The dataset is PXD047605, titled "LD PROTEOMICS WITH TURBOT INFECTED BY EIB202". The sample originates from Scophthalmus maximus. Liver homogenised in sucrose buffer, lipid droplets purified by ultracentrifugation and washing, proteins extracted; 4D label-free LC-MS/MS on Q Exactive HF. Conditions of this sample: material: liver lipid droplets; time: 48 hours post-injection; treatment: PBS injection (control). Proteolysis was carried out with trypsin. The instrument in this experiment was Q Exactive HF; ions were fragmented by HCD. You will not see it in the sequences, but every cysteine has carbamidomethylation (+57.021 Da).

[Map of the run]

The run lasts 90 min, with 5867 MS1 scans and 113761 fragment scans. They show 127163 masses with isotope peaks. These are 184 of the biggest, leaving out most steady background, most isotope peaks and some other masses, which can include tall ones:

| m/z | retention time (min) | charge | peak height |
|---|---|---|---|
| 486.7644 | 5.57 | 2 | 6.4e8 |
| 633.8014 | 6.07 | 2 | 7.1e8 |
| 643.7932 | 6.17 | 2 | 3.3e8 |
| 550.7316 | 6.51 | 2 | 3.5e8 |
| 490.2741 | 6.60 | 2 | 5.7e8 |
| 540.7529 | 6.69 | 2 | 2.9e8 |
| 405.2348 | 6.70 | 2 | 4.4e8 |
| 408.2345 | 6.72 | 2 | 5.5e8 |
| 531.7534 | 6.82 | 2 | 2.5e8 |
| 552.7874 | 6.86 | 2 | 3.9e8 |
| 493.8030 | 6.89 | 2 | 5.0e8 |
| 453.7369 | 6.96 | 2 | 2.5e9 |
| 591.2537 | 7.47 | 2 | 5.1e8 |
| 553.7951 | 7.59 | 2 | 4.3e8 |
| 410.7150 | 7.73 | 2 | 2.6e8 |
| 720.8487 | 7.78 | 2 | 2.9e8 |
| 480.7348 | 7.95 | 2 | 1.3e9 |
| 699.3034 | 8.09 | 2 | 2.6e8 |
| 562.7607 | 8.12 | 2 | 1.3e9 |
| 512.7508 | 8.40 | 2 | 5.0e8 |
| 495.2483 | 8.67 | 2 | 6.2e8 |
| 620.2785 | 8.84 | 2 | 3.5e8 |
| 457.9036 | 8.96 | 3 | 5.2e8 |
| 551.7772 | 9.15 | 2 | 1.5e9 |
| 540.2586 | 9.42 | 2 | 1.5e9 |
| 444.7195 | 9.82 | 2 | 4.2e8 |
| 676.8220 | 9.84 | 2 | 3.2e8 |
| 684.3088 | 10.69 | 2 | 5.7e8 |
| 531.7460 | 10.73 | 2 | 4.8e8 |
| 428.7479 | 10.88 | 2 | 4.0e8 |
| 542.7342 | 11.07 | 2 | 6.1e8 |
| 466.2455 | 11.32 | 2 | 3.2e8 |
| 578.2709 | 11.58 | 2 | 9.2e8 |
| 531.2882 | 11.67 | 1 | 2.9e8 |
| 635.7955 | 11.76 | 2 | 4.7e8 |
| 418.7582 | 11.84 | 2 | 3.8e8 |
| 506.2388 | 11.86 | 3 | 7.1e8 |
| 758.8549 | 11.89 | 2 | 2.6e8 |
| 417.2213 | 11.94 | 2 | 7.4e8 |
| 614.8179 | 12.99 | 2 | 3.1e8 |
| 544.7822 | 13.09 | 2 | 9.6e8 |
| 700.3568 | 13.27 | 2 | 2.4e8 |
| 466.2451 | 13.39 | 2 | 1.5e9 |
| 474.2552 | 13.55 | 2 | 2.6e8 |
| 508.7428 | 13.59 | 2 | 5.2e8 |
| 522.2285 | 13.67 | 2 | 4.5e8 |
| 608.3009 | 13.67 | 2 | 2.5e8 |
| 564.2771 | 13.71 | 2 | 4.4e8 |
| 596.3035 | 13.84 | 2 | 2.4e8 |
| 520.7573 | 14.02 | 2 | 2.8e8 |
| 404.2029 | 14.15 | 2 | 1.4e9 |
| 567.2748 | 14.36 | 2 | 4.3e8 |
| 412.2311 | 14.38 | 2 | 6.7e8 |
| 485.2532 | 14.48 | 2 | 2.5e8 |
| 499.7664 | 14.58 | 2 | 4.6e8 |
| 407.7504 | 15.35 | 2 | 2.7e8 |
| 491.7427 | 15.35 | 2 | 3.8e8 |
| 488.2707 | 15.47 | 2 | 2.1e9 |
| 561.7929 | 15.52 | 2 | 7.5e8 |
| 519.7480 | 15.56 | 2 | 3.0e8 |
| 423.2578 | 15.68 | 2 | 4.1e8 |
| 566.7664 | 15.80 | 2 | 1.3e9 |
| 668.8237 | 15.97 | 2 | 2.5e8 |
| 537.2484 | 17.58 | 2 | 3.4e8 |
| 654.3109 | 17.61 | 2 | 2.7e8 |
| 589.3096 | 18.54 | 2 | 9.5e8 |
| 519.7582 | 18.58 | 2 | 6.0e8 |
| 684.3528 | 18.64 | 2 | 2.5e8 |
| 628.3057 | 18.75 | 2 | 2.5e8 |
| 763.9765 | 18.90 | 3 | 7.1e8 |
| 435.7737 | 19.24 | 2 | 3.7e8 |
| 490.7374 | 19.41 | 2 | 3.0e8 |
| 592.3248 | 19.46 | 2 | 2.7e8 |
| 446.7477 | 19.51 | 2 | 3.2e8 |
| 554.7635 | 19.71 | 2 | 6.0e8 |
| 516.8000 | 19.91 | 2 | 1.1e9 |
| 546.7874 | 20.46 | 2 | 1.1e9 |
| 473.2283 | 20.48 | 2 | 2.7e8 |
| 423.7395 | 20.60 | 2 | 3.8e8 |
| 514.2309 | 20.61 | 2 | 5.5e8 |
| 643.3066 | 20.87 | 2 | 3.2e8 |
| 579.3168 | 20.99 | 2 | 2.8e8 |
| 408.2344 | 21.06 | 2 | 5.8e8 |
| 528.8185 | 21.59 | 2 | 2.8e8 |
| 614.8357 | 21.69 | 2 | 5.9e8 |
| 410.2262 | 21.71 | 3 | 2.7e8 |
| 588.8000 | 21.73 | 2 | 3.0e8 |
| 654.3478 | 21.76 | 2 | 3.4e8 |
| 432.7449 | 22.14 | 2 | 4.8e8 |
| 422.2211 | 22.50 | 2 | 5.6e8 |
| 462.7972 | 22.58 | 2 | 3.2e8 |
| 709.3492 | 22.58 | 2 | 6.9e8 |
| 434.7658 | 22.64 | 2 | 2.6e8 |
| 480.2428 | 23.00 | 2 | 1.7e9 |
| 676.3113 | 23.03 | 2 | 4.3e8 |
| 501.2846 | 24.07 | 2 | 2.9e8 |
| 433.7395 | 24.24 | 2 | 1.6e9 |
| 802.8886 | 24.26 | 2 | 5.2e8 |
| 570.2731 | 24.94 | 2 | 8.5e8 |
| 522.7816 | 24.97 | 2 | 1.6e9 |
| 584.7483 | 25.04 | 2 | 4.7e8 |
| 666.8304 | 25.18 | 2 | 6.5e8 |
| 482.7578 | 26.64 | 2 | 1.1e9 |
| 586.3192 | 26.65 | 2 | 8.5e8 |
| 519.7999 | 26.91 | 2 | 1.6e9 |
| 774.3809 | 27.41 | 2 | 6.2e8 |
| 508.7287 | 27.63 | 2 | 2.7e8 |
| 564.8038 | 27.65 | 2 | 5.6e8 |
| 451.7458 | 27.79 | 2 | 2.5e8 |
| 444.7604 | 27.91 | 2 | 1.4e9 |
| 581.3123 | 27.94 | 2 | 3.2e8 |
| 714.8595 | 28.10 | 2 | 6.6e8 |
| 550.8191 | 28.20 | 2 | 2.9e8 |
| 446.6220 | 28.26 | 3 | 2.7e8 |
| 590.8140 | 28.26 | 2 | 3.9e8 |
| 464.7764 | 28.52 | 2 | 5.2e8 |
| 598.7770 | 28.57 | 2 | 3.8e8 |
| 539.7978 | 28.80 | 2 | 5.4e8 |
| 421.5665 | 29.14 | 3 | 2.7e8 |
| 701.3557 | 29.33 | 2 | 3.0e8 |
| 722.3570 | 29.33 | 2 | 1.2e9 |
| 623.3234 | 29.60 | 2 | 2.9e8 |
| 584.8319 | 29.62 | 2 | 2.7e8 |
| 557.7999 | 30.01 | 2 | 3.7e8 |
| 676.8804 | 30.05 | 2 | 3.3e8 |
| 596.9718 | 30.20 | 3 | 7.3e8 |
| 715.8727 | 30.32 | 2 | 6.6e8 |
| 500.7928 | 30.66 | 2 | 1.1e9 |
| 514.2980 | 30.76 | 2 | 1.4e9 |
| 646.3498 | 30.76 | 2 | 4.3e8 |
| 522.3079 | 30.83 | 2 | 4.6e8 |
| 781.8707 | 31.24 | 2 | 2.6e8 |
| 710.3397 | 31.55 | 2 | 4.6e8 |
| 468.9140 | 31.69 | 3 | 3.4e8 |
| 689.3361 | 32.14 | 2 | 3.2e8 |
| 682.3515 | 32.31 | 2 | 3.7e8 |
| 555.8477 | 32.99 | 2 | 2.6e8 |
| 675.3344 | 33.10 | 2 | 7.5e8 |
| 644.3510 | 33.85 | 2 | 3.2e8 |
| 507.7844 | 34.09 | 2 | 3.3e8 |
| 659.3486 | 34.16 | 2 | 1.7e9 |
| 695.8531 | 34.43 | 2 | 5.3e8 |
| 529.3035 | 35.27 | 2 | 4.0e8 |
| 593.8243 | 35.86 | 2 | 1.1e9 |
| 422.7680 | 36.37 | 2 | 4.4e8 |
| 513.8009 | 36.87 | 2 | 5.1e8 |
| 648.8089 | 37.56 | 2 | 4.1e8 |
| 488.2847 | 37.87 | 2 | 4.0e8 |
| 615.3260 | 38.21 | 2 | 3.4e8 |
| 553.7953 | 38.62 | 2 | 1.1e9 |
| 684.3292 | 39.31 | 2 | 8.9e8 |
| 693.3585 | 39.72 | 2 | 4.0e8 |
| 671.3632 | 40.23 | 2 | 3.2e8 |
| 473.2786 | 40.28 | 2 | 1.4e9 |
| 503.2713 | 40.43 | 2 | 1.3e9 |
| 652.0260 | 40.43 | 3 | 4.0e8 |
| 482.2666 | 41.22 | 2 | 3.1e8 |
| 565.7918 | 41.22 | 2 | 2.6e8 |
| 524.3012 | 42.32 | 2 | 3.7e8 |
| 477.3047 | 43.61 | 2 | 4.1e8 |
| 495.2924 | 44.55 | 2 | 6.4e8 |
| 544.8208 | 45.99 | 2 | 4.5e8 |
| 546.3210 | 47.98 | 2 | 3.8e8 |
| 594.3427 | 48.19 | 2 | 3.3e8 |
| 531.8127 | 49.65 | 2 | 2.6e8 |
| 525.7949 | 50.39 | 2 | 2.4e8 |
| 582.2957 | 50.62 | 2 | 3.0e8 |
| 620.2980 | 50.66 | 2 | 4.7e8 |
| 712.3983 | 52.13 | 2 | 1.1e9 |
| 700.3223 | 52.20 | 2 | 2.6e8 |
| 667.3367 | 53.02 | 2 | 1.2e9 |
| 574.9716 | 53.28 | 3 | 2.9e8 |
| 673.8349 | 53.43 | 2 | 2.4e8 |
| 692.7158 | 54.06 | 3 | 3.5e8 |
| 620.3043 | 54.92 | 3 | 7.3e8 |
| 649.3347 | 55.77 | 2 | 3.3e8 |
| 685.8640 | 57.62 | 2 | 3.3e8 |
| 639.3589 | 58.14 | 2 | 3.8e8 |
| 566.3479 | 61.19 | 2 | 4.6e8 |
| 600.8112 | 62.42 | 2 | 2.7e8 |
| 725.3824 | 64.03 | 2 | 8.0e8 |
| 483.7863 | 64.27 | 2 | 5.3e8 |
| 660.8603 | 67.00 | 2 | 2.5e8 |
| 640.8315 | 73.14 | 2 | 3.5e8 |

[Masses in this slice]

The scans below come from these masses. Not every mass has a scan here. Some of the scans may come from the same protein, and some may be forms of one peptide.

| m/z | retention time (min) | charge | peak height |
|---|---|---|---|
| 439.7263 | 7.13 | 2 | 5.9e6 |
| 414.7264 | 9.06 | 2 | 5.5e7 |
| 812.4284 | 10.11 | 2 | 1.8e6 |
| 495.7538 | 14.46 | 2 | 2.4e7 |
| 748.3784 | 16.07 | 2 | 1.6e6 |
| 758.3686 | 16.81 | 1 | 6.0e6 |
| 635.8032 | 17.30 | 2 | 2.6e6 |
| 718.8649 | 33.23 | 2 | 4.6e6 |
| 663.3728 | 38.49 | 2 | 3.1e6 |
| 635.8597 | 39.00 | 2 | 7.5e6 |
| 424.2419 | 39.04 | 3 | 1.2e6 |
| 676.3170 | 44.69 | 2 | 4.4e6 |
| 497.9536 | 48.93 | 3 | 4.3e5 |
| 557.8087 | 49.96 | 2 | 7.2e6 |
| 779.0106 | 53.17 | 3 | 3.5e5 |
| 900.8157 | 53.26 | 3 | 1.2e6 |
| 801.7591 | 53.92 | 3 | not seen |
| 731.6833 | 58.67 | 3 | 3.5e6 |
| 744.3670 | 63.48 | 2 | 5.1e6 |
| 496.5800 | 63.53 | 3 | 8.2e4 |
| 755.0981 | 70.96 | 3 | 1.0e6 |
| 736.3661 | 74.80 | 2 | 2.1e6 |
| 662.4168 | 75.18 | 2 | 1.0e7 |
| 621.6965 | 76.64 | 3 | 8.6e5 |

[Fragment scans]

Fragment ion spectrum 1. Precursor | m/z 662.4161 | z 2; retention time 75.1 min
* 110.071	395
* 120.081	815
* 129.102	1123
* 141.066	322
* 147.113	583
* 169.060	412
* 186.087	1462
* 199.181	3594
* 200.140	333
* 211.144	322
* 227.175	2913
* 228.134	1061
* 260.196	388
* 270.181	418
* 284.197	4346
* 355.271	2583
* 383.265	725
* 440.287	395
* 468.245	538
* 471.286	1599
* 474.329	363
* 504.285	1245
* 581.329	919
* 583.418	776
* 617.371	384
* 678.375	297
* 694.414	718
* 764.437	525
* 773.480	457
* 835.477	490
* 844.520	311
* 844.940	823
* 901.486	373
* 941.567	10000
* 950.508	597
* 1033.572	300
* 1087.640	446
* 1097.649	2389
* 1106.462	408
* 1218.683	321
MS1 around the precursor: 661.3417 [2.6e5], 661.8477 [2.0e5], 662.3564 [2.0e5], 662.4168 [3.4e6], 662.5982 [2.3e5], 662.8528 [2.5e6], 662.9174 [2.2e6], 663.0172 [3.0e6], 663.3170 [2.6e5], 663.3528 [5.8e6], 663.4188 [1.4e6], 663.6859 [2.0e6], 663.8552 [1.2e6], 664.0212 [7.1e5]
Peak annotations:
147.113 → y(1) +K
474.329 → y(4) +LIT
773.480 → y(7) +ALD
844.520 → y(8) +A
941.567 → y(9) +P
471.286 → y(9) 2+
1097.649 → y(11) +GV
227.175 → b(2) +LI
284.197 → b(3) +G
383.265 → b(4) +V
129.102 → y(1)-H2O
199.181 → a(2)
355.271 → a(4)
270.181 → IGV internal
468.245 → PAALD internal
581.329 → PAALDL internal
Leading candidate: LIGVPAALDLITK (98%)
Source protein: Peroxisomal bifunctional enzyme (SMAX5B_018545, A0A2U9C8T0)
Further peaks fit a co-eluting peptide: INFDAFLPM(ox)LK [z=2] - b(2) 228.134, y(2) 260.196, y(4) 504.285, y(5) 617.371, y(6) 764.437, y(7) 835.477, y(8) 950.508

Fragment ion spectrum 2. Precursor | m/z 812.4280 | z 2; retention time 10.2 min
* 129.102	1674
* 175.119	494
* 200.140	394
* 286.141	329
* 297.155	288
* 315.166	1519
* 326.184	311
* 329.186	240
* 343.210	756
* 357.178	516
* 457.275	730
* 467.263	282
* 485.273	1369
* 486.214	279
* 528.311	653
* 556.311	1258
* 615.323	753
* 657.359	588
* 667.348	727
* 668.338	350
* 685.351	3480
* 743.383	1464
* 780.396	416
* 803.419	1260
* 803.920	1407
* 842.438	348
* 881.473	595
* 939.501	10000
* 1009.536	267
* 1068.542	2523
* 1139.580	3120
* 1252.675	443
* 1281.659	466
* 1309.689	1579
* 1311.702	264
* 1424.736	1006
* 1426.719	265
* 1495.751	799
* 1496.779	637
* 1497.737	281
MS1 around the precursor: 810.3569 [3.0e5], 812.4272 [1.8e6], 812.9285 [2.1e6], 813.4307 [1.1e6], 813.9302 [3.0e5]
Peak annotations:
175.119 → y(1) +R
343.210 → y(3) +PA
615.323 → y(6) +SGQ
743.383 → y(8) +GA
842.438 → y(9) +V
939.501 → y(10) +P
1068.542 → y(11) +E
1139.580 → y(12) +A
1252.675 → y(13) +L
1309.689 → y(14) +G
1424.736 → y(15) +D
1495.751 → y(16) +A
200.140 → b(2) +KA
315.166 → b(3) +D
485.273 → b(5) +GL
556.311 → b(6) +A
685.351 → b(7) +E
881.473 → b(9) +PV
1009.536 → b(11) +GA
1281.659 → b(14) +SGQ
326.184 → y(3)-NH3
297.155 → b(3)-H2O
467.263 → b(5)-H2O
667.348 → b(7)-H2O
457.275 → a(5)
528.311 → a(6)
657.359 → a(7)
803.419 → precursor-H2O 2+
803.920 → precursor-NH3 2+
286.141 → DGL internal
357.178 → ADGL internal
Leading candidate: KADGLAEPVGASGQPAR (99%)
Source protein: Peroxisomal bifunctional enzyme (SMAX5B_018545, A0A2U9C8T0)

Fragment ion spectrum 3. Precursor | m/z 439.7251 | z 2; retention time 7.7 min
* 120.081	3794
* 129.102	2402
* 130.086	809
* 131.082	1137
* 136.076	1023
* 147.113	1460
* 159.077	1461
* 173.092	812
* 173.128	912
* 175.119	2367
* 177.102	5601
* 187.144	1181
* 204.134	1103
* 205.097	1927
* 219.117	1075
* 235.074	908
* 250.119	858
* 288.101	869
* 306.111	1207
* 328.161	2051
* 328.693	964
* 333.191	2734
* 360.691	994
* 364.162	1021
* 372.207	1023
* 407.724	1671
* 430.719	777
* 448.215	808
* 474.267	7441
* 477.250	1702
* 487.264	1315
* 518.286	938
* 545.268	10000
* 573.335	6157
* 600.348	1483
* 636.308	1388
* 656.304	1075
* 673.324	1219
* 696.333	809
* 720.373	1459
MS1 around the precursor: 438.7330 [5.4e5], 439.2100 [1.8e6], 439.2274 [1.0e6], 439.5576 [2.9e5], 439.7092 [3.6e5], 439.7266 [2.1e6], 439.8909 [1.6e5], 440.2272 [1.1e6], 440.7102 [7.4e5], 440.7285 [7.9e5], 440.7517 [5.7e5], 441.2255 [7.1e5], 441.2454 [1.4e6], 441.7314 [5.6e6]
Peak annotations:
175.119 → y(1) +R
474.267 → y(4) +GLE
573.335 → y(5) +V
720.373 → y(6) +M(ox)
360.691 → y(6) 2+
159.077 → b(2) +AS
306.111 → b(3) +M(ox)
328.693 → y(6)-CH4SO 2+
288.101 → b(3)-H2O
131.082 → a(2)
407.724 → precursor-CH4SO 2+
430.719 → precursor-H2O 2+
Leading candidate: ASM(ox)VGLER (98%)
Source protein: Peroxisomal bifunctional enzyme (SMAX5B_018545, A0A2U9C8T0)

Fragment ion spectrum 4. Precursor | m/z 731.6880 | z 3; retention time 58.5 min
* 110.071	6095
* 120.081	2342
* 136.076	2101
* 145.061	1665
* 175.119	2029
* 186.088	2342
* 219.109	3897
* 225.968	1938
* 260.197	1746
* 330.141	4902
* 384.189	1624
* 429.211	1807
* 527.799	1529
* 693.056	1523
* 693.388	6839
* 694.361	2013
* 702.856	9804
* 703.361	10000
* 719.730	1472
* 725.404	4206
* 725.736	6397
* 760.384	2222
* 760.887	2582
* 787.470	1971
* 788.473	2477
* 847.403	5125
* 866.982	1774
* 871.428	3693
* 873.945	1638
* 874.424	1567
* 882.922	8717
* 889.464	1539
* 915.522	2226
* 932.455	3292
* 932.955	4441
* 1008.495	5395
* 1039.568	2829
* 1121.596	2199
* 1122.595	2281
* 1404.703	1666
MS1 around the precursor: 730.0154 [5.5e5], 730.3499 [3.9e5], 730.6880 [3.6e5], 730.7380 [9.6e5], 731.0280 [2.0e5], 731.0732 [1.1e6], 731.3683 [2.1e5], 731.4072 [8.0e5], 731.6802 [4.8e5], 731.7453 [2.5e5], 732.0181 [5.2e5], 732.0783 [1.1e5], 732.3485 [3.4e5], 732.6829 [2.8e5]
Peak annotations:
175.119 → y(1) +R
871.428 → y(7)
1008.495 → y(8) +H
1404.703 → y(11) +PWL
702.856 → y(11) 2+
847.403 → y(14) 2+ +SSD
882.922 → y(15) 2+ +A
932.455 → y(16) 2+ +V
145.061 → b(2) +SG
330.141 → b(4) +GQ
429.211 → b(5) +V
384.189 → y(6)-NH3 2+
186.088 → GQ internal
110.071 → Imm-H
120.081 → Imm-F
136.076 → Imm-Y
703.361 → y(11) 2+ M+1
932.955 → y(16) 2+ M+1
Leading candidate: SGGQVASSDPWLHSFLEGYR (90%)
Source protein: Peroxisomal bifunctional enzyme (SMAX5B_018545, A0A2U9C8T0)

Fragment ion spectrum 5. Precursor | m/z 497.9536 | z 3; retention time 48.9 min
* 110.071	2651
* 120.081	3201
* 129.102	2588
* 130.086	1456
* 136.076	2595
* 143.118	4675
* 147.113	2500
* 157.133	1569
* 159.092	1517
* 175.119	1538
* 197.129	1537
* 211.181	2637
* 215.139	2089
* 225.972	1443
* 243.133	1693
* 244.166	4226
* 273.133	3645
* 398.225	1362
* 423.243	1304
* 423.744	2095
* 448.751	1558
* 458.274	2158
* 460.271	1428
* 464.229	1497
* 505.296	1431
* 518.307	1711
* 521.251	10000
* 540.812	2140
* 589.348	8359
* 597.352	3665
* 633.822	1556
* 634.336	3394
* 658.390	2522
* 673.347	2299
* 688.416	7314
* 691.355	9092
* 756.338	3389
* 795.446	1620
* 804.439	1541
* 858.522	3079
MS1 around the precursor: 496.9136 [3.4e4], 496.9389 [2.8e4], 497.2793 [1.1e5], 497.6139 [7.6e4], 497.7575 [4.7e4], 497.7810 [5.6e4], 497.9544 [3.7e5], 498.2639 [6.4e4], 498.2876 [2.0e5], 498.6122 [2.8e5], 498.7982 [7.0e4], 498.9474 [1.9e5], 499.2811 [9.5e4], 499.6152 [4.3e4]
Peak annotations:
175.119 → y(1) +R
464.229 → y(4) +TMG
521.251 → y(5) +G
634.336 → y(6) +L
691.355 → y(7) +G
804.439 → y(8) +I
197.129 → b(2) +PV
518.307 → b(5) +HIA
589.348 → b(6) +A
688.416 → b(7) +V
858.522 → b(9) +IG
673.347 → y(7)-H2O
110.071 → Imm-H
Leading candidate: PVHIAAVIGLGTMGR (99%)
Source protein: Peroxisomal bifunctional enzyme (SMAX5B_018545, A0A2U9C8T0)

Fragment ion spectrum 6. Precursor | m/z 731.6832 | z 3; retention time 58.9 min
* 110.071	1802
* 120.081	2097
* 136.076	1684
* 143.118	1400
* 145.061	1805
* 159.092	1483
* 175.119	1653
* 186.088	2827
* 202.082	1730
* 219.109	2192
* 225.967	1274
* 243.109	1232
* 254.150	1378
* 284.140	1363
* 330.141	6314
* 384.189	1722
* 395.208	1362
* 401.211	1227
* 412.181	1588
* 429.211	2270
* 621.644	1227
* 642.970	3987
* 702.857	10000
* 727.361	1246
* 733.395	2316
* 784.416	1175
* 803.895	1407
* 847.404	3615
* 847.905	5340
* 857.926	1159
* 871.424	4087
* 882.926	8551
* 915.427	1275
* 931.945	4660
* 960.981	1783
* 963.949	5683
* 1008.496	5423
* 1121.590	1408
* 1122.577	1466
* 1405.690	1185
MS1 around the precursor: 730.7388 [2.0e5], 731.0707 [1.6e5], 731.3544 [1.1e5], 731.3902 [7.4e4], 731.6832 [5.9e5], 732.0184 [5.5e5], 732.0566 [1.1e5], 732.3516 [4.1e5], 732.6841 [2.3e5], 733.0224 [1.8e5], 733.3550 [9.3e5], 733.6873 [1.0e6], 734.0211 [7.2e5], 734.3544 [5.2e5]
Same precursor as scan 4 and at about the same time. Shared peaks include scan 4's b(4), b(5), y(1), y(7), y(8), y(11) 2+, y(14) 2+ and y(15) 2+.
Peak annotations:
175.119 → y(1) +R
395.208 → y(3) +GY
871.424 → y(7)
1008.496 → y(8) +H
1121.590 → y(9) +L
702.857 → y(11) 2+ +PW
803.895 → y(13) 2+ +SD
847.404 → y(14) 2+ +S
882.926 → y(15) 2+ +A
145.061 → b(2) +SG
202.082 → b(3) +G
330.141 → b(4) +Q
429.211 → b(5) +V
384.189 → y(6)-NH3 2+
412.181 → b(5)-NH3
186.088 → GQ internal
243.109 → GGQ internal
284.140 → PW internal
110.071 → Imm-H
120.081 → Imm-F
136.076 → Imm-Y
159.092 → Imm-W
847.905 → y(14) 2+ M+1
Leading candidate: SGGQVASSDPWLHSFLEGYR (99%)
Source protein: Peroxisomal bifunctional enzyme (SMAX5B_018545, A0A2U9C8T0)

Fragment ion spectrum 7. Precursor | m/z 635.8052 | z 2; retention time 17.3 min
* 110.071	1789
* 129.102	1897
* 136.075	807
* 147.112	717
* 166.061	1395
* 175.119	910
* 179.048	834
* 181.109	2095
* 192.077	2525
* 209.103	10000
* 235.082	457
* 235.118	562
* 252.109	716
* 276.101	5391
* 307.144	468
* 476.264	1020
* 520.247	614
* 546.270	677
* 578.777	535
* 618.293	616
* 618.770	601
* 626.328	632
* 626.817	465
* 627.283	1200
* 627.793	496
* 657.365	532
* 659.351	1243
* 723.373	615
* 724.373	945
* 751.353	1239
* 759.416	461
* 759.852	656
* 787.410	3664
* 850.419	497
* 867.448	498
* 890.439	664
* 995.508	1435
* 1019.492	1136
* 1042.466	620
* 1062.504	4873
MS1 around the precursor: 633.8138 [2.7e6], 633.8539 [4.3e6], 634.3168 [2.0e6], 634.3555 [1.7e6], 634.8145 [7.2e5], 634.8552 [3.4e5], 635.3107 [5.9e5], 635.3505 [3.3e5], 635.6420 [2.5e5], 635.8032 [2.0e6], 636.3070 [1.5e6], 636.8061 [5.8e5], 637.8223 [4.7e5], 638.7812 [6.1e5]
Peak annotations:
179.048 → y(1) +C
276.101 → y(2) +P
751.353 → y(6)
850.419 → y(7) +V
1062.504 → y(9) +PD
209.103 → b(2) +AH
520.247 → b(5) +PDV
867.448 → b(8) +PHL
995.508 → b(9) +Q
181.109 → a(2)
235.118 → HP internal
476.264 → PHLQ internal
546.270 → PDVPH internal
659.351 → PDVPHL internal
110.071 → Imm-H
Leading candidate: AHPDVPHLQPC (99%)
Source protein: Peroxisomal bifunctional enzyme (SMAX5B_018545, A0A2U9C8T0)

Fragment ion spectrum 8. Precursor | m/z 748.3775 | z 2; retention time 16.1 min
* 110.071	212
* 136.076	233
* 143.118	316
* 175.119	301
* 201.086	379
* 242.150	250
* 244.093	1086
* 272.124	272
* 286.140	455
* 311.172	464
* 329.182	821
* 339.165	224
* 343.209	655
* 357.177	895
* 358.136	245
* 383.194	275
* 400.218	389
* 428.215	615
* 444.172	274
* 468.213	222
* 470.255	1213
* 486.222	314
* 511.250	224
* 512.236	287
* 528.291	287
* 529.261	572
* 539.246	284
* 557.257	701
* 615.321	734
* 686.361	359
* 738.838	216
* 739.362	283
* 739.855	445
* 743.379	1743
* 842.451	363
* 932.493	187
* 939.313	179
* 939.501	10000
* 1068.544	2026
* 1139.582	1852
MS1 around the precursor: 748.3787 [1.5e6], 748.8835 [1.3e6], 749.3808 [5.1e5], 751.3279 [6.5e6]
Relative to scan 2, this peptide measures about 128.10 Da lighter. The peaks in common include that scan's y(1), y(3), y(6), y(8), y(9), y(10), y(11) and y(12). Shifted by that mass: scan 2's b(5) to 357.177 (b(4) here), b(6) to 428.215 (b(5) here), b(7) to 557.257 (b(6) here).
Peak annotations:
175.119 → y(1) +R
343.209 → y(3) +PA
528.291 → y(5) +GQ
615.321 → y(6) +S
686.361 → y(7) +A
743.379 → y(8) +G
842.451 → y(9) +V
939.501 → y(10) +P
470.255 → y(10) 2+
1068.544 → y(11) +E
1139.582 → y(12) +A
244.093 → b(3) +ADG
357.177 → b(4) +L
428.215 → b(5) +A
557.257 → b(6) +E
339.165 → b(4)-H2O
539.246 → b(6)-H2O
329.182 → a(4)
400.218 → a(5)
529.261 → a(6)
201.086 → AE internal
242.150 → GLA internal
286.140 → DGL internal
383.194 → EPVG internal
Leading candidate: ADGLAEPVGASGQPAR (99%)
Source protein: Peroxisomal bifunctional enzyme (SMAX5B_018545, A0A2U9C8T0)

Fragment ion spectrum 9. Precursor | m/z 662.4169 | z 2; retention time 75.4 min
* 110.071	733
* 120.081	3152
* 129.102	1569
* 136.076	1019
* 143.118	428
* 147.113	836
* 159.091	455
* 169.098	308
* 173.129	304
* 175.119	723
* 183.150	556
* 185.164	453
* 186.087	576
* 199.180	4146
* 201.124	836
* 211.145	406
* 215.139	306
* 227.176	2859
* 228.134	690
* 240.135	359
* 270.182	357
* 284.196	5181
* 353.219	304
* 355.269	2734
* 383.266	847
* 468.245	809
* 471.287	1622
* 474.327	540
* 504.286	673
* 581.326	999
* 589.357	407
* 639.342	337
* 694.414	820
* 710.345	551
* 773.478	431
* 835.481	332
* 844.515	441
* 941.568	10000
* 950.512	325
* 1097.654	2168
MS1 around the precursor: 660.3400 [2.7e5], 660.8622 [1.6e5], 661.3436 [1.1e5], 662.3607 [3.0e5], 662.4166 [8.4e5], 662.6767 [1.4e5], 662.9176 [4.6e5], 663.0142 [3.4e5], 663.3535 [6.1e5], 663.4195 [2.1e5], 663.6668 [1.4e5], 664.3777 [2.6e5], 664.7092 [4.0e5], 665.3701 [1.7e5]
Same precursor as scan 1 and at about the same time. Shared peaks include that scan's b(4), y(1), y(4), y(7), y(8), y(9), y(9) 2+ and y(11).
Peak annotations:
147.113 → y(1) +K
474.327 → y(4) +LIT
589.357 → y(5) +D
773.478 → y(7) +AL
844.515 → y(8) +A
941.568 → y(9) +P
471.287 → y(9) 2+
1097.654 → y(11) +GV
227.176 → b(2) +LI
284.196 → b(3) +G
383.266 → b(4) +V
129.102 → y(1)-H2O
199.180 → a(2)
355.269 → a(4)
169.098 → PA internal
215.139 → IT internal
240.135 → PAA internal
270.182 → IGV internal
353.219 → PAAL internal
468.245 → PAALD internal
581.326 → PAALDL internal
Leading candidate: LIGVPAALDLITK (99%)
Source protein: Peroxisomal bifunctional enzyme (SMAX5B_018545, A0A2U9C8T0)

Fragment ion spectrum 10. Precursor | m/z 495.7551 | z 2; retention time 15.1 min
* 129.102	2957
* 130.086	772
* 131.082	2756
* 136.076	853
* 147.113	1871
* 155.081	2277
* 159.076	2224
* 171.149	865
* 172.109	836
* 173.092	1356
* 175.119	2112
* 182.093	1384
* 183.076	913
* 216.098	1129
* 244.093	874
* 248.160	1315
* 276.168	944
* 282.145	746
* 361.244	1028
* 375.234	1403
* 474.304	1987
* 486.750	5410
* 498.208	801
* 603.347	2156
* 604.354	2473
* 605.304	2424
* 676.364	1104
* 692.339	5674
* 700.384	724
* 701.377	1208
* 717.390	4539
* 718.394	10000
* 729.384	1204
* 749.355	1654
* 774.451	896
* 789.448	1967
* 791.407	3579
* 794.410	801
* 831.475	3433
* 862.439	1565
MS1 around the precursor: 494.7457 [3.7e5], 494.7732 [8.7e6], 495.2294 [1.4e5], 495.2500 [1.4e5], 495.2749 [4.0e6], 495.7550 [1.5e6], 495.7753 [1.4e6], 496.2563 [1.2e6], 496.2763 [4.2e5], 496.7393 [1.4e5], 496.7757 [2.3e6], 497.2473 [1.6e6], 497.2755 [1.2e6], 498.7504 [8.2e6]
Peak annotations:
175.119 → y(1) +R
605.304 → y(5)
692.339 → y(6) +S
791.407 → y(7) +V
862.439 → y(8) +A
182.093 → b(2)-H2O
183.076 → b(2)-NH3
282.145 → b(3)-NH3
172.109 → a(2)
486.750 → precursor-H2O 2+
Leading candidate: QAVSGMLER (99%)
Source protein: Peroxisomal bifunctional enzyme (SMAX5B_018545, A0A2U9C8T0)
Further peaks fit a co-eluting peptide: SAINEVVTR [z=2] - b(2) 159.076, y(2) 276.168, y(3) 375.234, y(4) 474.304, y(5) 603.347, y(6) 717.390

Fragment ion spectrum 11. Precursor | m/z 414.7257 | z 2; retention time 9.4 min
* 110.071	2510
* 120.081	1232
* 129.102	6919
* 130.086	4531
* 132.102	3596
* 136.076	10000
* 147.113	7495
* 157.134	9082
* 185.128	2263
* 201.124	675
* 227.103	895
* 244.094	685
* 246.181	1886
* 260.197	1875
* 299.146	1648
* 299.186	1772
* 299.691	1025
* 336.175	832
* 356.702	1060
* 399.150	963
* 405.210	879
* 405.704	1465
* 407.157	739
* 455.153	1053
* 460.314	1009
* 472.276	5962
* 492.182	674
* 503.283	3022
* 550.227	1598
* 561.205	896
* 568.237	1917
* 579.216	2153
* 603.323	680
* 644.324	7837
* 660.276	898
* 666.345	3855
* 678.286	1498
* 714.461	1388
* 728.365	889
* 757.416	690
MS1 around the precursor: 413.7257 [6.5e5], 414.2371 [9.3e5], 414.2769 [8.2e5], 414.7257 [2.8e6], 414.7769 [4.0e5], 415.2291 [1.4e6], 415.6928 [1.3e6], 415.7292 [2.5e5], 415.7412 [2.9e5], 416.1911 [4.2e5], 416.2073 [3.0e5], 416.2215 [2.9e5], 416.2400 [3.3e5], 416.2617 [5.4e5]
Peak annotations:
147.113 → y(1) +K
246.181 → y(2) +V
472.276 → y(4) +PE
644.324 → y(6) +GD
185.128 → b(2) +AL
129.102 → y(1)-H2O
130.086 → y(1)-NH3
157.134 → a(2)
399.150 → GDPE internal
Leading candidate: ALGDPEVK (90%)
Source protein: Peroxisomal bifunctional enzyme (SMAX5B_018545, A0A2U9C8T0)

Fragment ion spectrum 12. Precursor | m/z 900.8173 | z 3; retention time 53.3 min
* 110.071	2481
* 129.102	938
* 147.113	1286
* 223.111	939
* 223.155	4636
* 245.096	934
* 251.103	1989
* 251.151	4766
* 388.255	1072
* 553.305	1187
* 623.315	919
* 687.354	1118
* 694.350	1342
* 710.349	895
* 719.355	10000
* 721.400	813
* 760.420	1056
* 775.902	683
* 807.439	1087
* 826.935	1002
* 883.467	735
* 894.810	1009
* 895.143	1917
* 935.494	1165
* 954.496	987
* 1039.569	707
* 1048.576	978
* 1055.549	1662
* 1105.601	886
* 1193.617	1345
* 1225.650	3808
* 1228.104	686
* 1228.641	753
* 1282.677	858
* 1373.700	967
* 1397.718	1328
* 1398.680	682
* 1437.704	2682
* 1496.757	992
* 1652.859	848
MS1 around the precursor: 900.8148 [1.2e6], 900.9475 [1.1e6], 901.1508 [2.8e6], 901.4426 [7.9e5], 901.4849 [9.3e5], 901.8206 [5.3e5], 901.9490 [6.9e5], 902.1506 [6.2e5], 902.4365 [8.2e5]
Peak annotations:
147.113 → y(1) +K
388.255 → y(4) +AAV
760.420 → y(8)
954.496 → y(10) +GH
1055.549 → y(11) +T
1282.677 → y(13) +QV
1496.757 → y(15) +VD
1652.859 → y(17) +GV
826.935 → y(17) 2+
883.467 → y(18) 2+ +L
1039.569 → y(21) 2+ +ALQ
1225.650 → y(25) 2+
251.151 → b(2) +HI
623.315 → b(6)
694.350 → b(7) +A
807.439 → b(8) +L
935.494 → b(9) +Q
1048.576 → b(10) +L
1105.601 → b(11) +G
553.305 → b(11) 2+
129.102 → y(1)-H2O
223.155 → a(2)
894.810 → precursor-H2O 3+
895.143 → precursor-NH3 3+
110.071 → Imm-H
Leading candidate: HITAAEALQLGVVDQVTGHGTVDAAVK (99%)
Source protein: Peroxisomal bifunctional enzyme (SMAX5B_018545, A0A2U9C8T0)

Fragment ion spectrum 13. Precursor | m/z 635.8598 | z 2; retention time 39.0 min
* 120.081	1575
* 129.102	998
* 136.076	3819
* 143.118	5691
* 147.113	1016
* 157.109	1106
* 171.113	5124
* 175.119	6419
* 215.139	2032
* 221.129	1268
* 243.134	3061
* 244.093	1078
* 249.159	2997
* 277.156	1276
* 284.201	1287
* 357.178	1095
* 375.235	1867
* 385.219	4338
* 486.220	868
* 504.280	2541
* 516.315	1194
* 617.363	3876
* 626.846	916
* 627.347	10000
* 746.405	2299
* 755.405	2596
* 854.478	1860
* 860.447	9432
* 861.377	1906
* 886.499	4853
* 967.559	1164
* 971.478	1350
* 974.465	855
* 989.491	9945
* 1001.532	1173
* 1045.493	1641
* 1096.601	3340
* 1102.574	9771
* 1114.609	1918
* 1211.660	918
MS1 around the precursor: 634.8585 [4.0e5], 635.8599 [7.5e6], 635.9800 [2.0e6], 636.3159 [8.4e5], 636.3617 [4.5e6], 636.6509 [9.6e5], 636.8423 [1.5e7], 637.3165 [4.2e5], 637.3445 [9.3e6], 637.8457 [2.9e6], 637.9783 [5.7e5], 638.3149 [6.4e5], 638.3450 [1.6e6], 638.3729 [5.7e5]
Peak annotations:
175.119 → y(1) +R
516.315 → y(4) +VLE
886.499 → y(7) +LQE
1001.532 → y(8) +D
1114.609 → y(9) +I
385.219 → b(3) +RID
755.405 → b(6) +LQE
854.478 → b(7) +V
967.559 → b(8) +L
1096.601 → b(9) +E
157.109 → y(1)-H2O
627.347 → precursor-NH3 2+
357.178 → DLQ internal
486.220 → DLQE internal
Leading candidate: RIDLQEVLER (99%)
Source protein: Peroxisomal bifunctional enzyme (SMAX5B_018545, A0A2U9C8T0)
Further peaks fit a co-eluting peptide: AVLENELESIR [z=2] - b(2) 171.113, y(3) 375.235, y(4) 504.280, y(5) 617.363, y(6) 746.405, y(7) 860.447, y(8) 989.491, y(9) 1102.574

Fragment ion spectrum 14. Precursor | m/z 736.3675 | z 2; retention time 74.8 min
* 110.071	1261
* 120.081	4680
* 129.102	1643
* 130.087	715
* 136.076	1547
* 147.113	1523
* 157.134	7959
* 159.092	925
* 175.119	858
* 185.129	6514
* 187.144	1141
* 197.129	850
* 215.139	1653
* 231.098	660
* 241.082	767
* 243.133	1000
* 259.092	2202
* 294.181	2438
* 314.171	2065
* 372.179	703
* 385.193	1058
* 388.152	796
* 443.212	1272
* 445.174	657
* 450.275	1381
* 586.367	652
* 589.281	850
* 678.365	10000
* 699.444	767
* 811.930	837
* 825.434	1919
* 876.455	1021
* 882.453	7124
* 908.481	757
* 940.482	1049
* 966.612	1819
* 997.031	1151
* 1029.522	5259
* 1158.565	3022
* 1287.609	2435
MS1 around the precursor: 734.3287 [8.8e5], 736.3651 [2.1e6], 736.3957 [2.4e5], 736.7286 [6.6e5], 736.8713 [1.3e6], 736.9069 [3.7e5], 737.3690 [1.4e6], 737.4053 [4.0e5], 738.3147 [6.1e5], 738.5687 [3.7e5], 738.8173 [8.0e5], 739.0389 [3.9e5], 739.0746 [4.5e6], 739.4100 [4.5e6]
Peak annotations:
147.113 → y(1) +K
294.181 → y(2) +F
450.275 → y(4) +GV
678.365 → y(6) +PM
825.434 → y(7) +F
882.453 → y(8) +G
1029.522 → y(9) +F
1158.565 → y(10) +E
1287.609 → y(11) +E
185.129 → b(2) +AL
314.171 → b(3) +E
443.212 → b(4) +E
129.102 → y(1)-H2O
130.087 → y(1)-NH3
157.134 → a(2)
215.139 → LE-CO internal
231.098 → EE-CO internal
241.082 → EE-H2O internal
243.133 → LE internal
259.092 → EE internal
372.179 → LEE internal
385.193 → PMGV internal
120.081 → Imm-F
Leading candidate: ALEEFGFPMGVFK (99%)
Source protein: Peroxisomal bifunctional enzyme (SMAX5B_018545, A0A2U9C8T0)

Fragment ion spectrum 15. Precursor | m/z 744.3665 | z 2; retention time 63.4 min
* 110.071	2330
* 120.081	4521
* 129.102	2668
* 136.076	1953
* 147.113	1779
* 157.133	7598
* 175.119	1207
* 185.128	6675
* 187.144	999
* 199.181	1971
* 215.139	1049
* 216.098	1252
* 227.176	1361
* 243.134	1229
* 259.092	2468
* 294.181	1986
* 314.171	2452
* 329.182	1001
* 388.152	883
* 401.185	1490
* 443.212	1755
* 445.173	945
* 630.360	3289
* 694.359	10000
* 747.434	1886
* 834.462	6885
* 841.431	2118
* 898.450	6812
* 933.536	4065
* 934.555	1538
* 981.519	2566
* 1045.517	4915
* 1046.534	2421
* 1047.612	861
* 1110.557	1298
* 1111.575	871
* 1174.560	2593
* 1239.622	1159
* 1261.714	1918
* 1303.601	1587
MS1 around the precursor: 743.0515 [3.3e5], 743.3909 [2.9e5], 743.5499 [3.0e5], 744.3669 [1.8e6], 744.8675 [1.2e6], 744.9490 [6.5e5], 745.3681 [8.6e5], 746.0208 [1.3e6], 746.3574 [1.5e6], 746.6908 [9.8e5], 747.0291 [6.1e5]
Compared with scan 14, the neutral mass is about 16.00 Da heavier. The peaks in common include that scan's b(2), b(3), b(4), y(1) and y(2). Moved by the same mass: that scan's y(6) to 694.359, y(7) to 841.431, y(8) to 898.450, y(9) to 1045.517, y(10) to 1174.560.
Peak annotations:
147.113 → y(1) +K
294.181 → y(2) +F
694.359 → y(6)
841.431 → y(7) +F
898.450 → y(8) +G
1045.517 → y(9) +F
1174.560 → y(10) +E
1303.601 → y(11) +E
185.128 → b(2) +AL
314.171 → b(3) +E
443.212 → b(4) +E
129.102 → y(1)-H2O
630.360 → y(6)-CH4SO
981.519 → y(9)-CH4SO
1110.557 → y(10)-CH4SO
157.133 → a(2)
215.139 → LE-CO internal
243.134 → LE internal
259.092 → EE internal
401.185 → PM(ox)GV internal
120.081 → Imm-F
Leading candidate: ALEEFGFPM(ox)GVFK (99%)
Source protein: Peroxisomal bifunctional enzyme (SMAX5B_018545, A0A2U9C8T0)
Further peaks fit a co-eluting peptide: LISQIVSSITASLR [z=2] - y(1) 175.119, b(2) 227.176, y(7) 747.434, y(8) 834.462, y(9) 933.536, y(12) 1261.714

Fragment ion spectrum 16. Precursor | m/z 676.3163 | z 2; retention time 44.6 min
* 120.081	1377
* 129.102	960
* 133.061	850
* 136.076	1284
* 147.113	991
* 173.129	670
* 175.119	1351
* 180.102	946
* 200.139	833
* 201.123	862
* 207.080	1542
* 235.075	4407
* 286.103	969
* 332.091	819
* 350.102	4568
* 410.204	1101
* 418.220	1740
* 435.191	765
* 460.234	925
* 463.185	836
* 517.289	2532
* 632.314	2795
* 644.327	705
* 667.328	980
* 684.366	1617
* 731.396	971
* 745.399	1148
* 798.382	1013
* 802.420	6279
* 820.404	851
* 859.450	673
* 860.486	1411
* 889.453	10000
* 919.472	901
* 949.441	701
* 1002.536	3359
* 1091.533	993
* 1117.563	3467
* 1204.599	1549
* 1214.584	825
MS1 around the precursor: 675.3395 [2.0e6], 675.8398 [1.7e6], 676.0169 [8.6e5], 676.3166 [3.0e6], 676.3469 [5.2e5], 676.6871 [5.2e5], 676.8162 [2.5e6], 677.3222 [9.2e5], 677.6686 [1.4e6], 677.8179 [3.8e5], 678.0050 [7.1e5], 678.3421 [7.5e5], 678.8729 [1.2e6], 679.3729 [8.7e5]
Peak annotations:
175.119 → y(1) +R
418.220 → y(3) +GW
517.289 → y(4) +V
632.314 → y(5) +D
745.399 → y(6) +L
802.420 → y(7) +G
889.453 → y(8) +S
1002.536 → y(9) +L
1117.563 → y(10) +D
1204.599 → y(11) +S
235.075 → b(2) +M(ox)S
350.102 → b(3) +D
463.185 → b(4) +L
286.103 → b(3)-CH4SO
332.091 → b(3)-H2O
207.080 → a(2)
435.191 → a(4)
173.129 → LS-CO internal
201.123 → LS internal
Leading candidate: M(ox)SDLSGLDVGWR (99%)
Source protein: Peroxisomal bifunctional enzyme (SMAX5B_018545, A0A2U9C8T0)

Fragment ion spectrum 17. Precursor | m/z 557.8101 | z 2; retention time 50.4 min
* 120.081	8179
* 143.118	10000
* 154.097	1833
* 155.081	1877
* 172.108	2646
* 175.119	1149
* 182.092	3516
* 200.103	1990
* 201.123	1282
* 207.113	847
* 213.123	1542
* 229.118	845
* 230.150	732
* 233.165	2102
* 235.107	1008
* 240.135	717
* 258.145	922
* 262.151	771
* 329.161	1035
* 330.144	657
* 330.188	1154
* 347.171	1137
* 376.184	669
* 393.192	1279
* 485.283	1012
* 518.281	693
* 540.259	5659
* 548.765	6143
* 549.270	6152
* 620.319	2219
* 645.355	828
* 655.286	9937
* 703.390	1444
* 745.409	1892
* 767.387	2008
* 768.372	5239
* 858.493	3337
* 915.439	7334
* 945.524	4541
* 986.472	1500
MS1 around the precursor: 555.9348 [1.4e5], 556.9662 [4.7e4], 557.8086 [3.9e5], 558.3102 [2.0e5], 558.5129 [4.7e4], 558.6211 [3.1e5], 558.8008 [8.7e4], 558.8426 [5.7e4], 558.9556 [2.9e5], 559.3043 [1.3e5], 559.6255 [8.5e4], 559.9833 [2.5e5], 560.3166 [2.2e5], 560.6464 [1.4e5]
Peak annotations:
175.119 → y(1) +R
645.355 → y(5)
229.118 → b(2) +ID
201.123 → a(2)
Leading candidate: IDLQEVLER (45%); none of these (55%)
Source protein: Peroxisomal bifunctional enzyme (SMAX5B_018545, A0A2U9C8T0), if the peptide is right

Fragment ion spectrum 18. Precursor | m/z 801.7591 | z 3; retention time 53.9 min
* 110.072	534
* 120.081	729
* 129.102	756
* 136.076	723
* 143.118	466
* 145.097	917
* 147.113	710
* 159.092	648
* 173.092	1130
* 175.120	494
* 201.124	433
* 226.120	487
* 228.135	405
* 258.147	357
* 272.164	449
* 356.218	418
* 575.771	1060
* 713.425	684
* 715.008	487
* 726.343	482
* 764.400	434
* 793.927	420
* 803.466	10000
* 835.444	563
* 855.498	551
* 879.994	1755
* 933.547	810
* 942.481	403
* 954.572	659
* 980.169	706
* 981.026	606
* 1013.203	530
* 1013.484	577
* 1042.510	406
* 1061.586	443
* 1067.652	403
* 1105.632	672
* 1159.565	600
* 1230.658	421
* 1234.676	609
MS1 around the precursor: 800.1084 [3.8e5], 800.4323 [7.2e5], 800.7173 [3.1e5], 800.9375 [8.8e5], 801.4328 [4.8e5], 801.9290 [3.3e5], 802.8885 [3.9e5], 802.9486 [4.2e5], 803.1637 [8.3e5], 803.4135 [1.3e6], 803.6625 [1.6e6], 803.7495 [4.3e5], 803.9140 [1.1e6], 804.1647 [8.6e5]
Peak annotations:
147.113 → y(1) +K
764.400 → y(7)
835.444 → y(8) +A
1230.658 → y(12)
356.218 → b(3) +LLE
129.102 → y(1)-H2O
136.076 → Imm-Y
Leading candidate: LLEVVYGPQSSPQAVATAM(ox)QLGK (60%); none of these (40%)
Source protein: Peroxisomal bifunctional enzyme (SMAX5B_018545, A0A2U9C8T0), if the peptide is right

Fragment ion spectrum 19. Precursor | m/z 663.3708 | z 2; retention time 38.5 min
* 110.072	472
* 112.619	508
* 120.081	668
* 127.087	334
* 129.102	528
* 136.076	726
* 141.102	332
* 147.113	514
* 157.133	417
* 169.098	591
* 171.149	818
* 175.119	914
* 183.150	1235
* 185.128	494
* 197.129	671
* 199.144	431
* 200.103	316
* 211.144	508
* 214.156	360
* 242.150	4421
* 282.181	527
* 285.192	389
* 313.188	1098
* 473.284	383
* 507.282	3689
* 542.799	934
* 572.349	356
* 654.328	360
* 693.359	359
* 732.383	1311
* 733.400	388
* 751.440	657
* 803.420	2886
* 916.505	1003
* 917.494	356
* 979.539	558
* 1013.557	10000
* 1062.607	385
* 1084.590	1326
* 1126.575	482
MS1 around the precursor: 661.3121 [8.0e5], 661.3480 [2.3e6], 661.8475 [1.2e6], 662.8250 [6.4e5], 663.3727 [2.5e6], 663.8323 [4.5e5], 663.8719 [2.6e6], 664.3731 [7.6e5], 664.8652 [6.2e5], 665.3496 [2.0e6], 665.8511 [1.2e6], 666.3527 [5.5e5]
Peak annotations:
175.119 → y(1) +R
473.284 → y(4) +QAV
572.349 → y(5) +V
732.383 → y(6) +C
803.420 → y(7) +A
916.505 → y(8) +I
1013.557 → y(9) +P
507.282 → y(9) 2+
1084.590 → y(10) +A
542.799 → y(10) 2+
242.150 → b(3) +GAI
313.188 → b(4) +A
214.156 → a(3)
285.192 → a(4)
141.102 → AP-CO internal
157.133 → AI-CO internal
169.098 → AP internal
183.150 → PI-CO internal
185.128 → AI internal
200.103 → QA internal
211.144 → PI internal
282.181 → IAP internal
Leading candidate: GAIAPIACVQAVR (99%)
Source protein: Peroxisomal bifunctional enzyme (SMAX5B_018545, A0A2U9C8T0)

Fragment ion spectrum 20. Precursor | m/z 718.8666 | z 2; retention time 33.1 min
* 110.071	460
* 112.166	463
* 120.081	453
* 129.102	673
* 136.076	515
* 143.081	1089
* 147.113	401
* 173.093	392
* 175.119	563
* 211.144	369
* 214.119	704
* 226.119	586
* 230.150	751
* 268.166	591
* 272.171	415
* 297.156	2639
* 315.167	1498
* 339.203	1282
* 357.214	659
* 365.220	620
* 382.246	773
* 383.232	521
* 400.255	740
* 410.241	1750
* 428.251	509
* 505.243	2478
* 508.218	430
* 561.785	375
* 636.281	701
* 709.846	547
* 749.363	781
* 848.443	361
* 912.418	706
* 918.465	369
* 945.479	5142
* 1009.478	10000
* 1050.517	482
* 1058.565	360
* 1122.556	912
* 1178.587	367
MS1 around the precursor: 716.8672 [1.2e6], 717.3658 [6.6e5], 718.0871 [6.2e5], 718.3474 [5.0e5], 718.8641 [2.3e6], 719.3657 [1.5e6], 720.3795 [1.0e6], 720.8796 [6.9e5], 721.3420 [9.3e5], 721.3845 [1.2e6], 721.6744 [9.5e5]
Peak annotations:
175.119 → y(1) +R
508.218 → y(4) +GM(ox)E
636.281 → y(5) +Q
749.363 → y(6) +L
912.418 → y(7) +Y
1009.478 → y(8) +P
505.243 → y(8) 2+
1122.556 → y(9) +L
561.785 → y(9) 2+
143.081 → b(2) +AA
214.119 → b(3) +A
315.167 → b(4) +T
428.251 → b(5) +L
945.479 → y(8)-CH4SO
1058.565 → y(9)-CH4SO
297.156 → b(4)-H2O
410.241 → b(5)-H2O
400.255 → a(5)
173.093 → AT internal
211.144 → LP internal
357.214 → AATL internal
383.232 → ATLP internal
136.076 → Imm-Y
Leading candidate: AAATLPYLQGM(ox)ER (99%)
Source protein: Peroxisomal bifunctional enzyme (SMAX5B_018545, A0A2U9C8T0)

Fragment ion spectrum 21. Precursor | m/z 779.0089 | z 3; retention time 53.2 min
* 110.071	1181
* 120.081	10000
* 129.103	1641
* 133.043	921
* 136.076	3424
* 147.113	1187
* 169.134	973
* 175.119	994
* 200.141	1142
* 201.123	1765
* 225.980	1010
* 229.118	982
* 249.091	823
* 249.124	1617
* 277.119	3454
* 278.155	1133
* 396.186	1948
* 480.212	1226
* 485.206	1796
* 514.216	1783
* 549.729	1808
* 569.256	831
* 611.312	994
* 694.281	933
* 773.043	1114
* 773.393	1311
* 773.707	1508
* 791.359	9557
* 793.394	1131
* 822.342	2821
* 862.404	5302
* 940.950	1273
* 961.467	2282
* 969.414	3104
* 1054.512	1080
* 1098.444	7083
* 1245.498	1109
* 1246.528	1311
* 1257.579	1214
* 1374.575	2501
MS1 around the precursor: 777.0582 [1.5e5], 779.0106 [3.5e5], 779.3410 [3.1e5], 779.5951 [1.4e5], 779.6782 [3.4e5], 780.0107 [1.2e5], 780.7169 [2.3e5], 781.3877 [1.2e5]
Peak annotations: no ion series assigned
Leading candidate: unassigned

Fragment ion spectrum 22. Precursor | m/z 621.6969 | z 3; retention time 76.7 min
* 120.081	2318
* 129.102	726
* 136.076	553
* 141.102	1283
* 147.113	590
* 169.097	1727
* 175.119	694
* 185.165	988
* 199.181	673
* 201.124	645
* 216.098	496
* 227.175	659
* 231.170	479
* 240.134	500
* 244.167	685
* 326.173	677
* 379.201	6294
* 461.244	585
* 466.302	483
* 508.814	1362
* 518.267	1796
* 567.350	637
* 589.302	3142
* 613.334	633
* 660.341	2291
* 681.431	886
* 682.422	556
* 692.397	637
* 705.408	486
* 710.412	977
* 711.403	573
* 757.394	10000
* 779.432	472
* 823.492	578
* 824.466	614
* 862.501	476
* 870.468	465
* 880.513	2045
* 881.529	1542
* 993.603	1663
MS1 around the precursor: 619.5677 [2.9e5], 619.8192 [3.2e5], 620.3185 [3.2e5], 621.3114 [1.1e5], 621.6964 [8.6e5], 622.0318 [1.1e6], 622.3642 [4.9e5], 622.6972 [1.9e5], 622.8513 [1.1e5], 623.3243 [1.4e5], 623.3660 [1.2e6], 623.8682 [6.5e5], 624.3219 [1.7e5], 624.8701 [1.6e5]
Peak annotations:
175.119 → y(1) +R
461.244 → y(4) +GTQ
518.267 → y(5) +G
589.302 → y(6) +A
660.341 → y(7) +A
757.394 → y(8) +P
379.201 → y(8) 2+
870.468 → y(9) +L
710.412 → b(7)
823.492 → b(8) +L
880.513 → b(9) +G
993.603 → b(10) +L
692.397 → b(7)-H2O
862.501 → b(9)-H2O
141.102 → PA-CO internal
169.097 → PA internal
199.181 → LL-CO internal
201.124 → VT internal
216.098 → GGT internal
227.175 → LL internal
240.134 → PAA internal
326.173 → PEV internal
Leading candidate: LGLPEVTLGLLPAAGGTQR (99%)
Source protein: Peroxisomal bifunctional enzyme (SMAX5B_018545, A0A2U9C8T0)

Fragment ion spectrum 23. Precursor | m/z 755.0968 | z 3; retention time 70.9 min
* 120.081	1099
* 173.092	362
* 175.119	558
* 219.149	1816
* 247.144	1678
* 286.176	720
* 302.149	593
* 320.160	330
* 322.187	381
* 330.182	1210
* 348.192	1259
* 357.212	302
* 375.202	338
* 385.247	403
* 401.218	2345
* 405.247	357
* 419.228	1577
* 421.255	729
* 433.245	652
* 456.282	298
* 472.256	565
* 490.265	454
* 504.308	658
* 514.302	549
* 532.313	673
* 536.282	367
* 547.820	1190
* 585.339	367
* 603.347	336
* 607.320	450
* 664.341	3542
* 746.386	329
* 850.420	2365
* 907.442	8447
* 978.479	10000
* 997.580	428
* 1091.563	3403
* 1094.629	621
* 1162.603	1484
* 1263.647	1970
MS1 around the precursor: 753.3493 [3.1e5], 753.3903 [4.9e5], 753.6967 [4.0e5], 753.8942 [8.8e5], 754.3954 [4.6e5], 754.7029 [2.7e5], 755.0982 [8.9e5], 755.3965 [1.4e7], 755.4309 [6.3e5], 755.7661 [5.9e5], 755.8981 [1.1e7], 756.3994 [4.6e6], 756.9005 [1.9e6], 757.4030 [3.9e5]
Peak annotations:
175.119 → y(1) +R
997.580 → y(10)
1094.629 → y(11) +P
547.820 → y(11) 2+
Leading candidate: VSGSVGLITLQNPPVNALSAAVR (60%); none of these (40%)
Source protein: Peroxisomal bifunctional enzyme (SMAX5B_018545, A0A2U9C8T0), if the peptide is right
Further peaks fit a co-eluting peptide: VFTAIAGWGADVFR [z=2] - b(2) 247.144, y(2) 322.187, b(3) 348.192, b(4) 419.228, y(3) 421.255, b(5) 532.313, y(4) 536.282, b(6) 603.347, y(5) 607.320, y(6) 664.341, y(7) 850.420, y(8) 907.442, y(9) 978.479, y(10) 1091.563, y(11) 1162.603, y(12) 1263.647

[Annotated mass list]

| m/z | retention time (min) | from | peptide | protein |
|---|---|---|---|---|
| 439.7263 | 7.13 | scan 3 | ASM(ox)VGLER | Peroxisomal bifunctional enzyme (A0A2U9C8T0) |
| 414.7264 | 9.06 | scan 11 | ALGDPEVK | Peroxisomal bifunctional enzyme (A0A2U9C8T0) |
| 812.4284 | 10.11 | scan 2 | KADGLAEPVGASGQPAR | Peroxisomal bifunctional enzyme (A0A2U9C8T0) |
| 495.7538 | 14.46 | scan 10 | QAVSGMLER | Peroxisomal bifunctional enzyme (A0A2U9C8T0) |
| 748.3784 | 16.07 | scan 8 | ADGLAEPVGASGQPAR | Peroxisomal bifunctional enzyme (A0A2U9C8T0) |
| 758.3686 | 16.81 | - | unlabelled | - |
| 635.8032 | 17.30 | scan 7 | AHPDVPHLQPC | Peroxisomal bifunctional enzyme (A0A2U9C8T0) |
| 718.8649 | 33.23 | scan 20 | AAATLPYLQGM(ox)ER | Peroxisomal bifunctional enzyme (A0A2U9C8T0) |
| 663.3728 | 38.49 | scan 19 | GAIAPIACVQAVR | Peroxisomal bifunctional enzyme (A0A2U9C8T0) |
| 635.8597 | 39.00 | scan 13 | RIDLQEVLER | Peroxisomal bifunctional enzyme (A0A2U9C8T0) |
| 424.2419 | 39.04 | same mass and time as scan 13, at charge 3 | RIDLQEVLER | Peroxisomal bifunctional enzyme (A0A2U9C8T0) |
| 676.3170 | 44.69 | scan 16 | M(ox)SDLSGLDVGWR | Peroxisomal bifunctional enzyme (A0A2U9C8T0) |
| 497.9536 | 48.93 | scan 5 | PVHIAAVIGLGTMGR | Peroxisomal bifunctional enzyme (A0A2U9C8T0) |
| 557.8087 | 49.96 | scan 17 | IDLQEVLER (only a guess) | Peroxisomal bifunctional enzyme (A0A2U9C8T0), if the peptide is right |
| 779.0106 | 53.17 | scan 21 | unlabelled | - |
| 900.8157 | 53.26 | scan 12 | HITAAEALQLGVVDQVTGHGTVDAAVK | Peroxisomal bifunctional enzyme (A0A2U9C8T0) |
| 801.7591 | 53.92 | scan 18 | LLEVVYGPQSSPQAVATAM(ox)QLGK (uncertain) | Peroxisomal bifunctional enzyme (A0A2U9C8T0), if the peptide is right |
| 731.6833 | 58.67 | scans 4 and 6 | SGGQVASSDPWLHSFLEGYR | Peroxisomal bifunctional enzyme (A0A2U9C8T0) |
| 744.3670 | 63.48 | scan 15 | ALEEFGFPM(ox)GVFK | Peroxisomal bifunctional enzyme (A0A2U9C8T0) |
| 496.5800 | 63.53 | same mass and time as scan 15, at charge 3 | ALEEFGFPM(ox)GVFK | Peroxisomal bifunctional enzyme (A0A2U9C8T0) |
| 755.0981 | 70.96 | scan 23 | VSGSVGLITLQNPPVNALSAAVR (uncertain) | Peroxisomal bifunctional enzyme (A0A2U9C8T0), if the peptide is right |
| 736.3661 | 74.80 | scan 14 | ALEEFGFPMGVFK | Peroxisomal bifunctional enzyme (A0A2U9C8T0) |
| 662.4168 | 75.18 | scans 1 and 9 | LIGVPAALDLITK | Peroxisomal bifunctional enzyme (A0A2U9C8T0) |
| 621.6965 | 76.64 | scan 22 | LGLPEVTLGLLPAAGGTQR | Peroxisomal bifunctional enzyme (A0A2U9C8T0) |

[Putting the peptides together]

- Scans 1, 2, 3, 4, 5, 6, 7, 8, 9, 10, 11, 12, 13, 14, 15, 16, 19, 20 and 22: 16 peptides of Peroxisomal bifunctional enzyme (SMAX5B_018545, A0A2U9C8T0). These scans cover residues 39-46, 119-137, 141-153, 156-182, 225-250, 295-309, 337-345, 504-528, 531-547, 581-600, 609-618, 663-670 and 681-691 of its 719 residues. Scans 17, 18 and 23 may belong here too.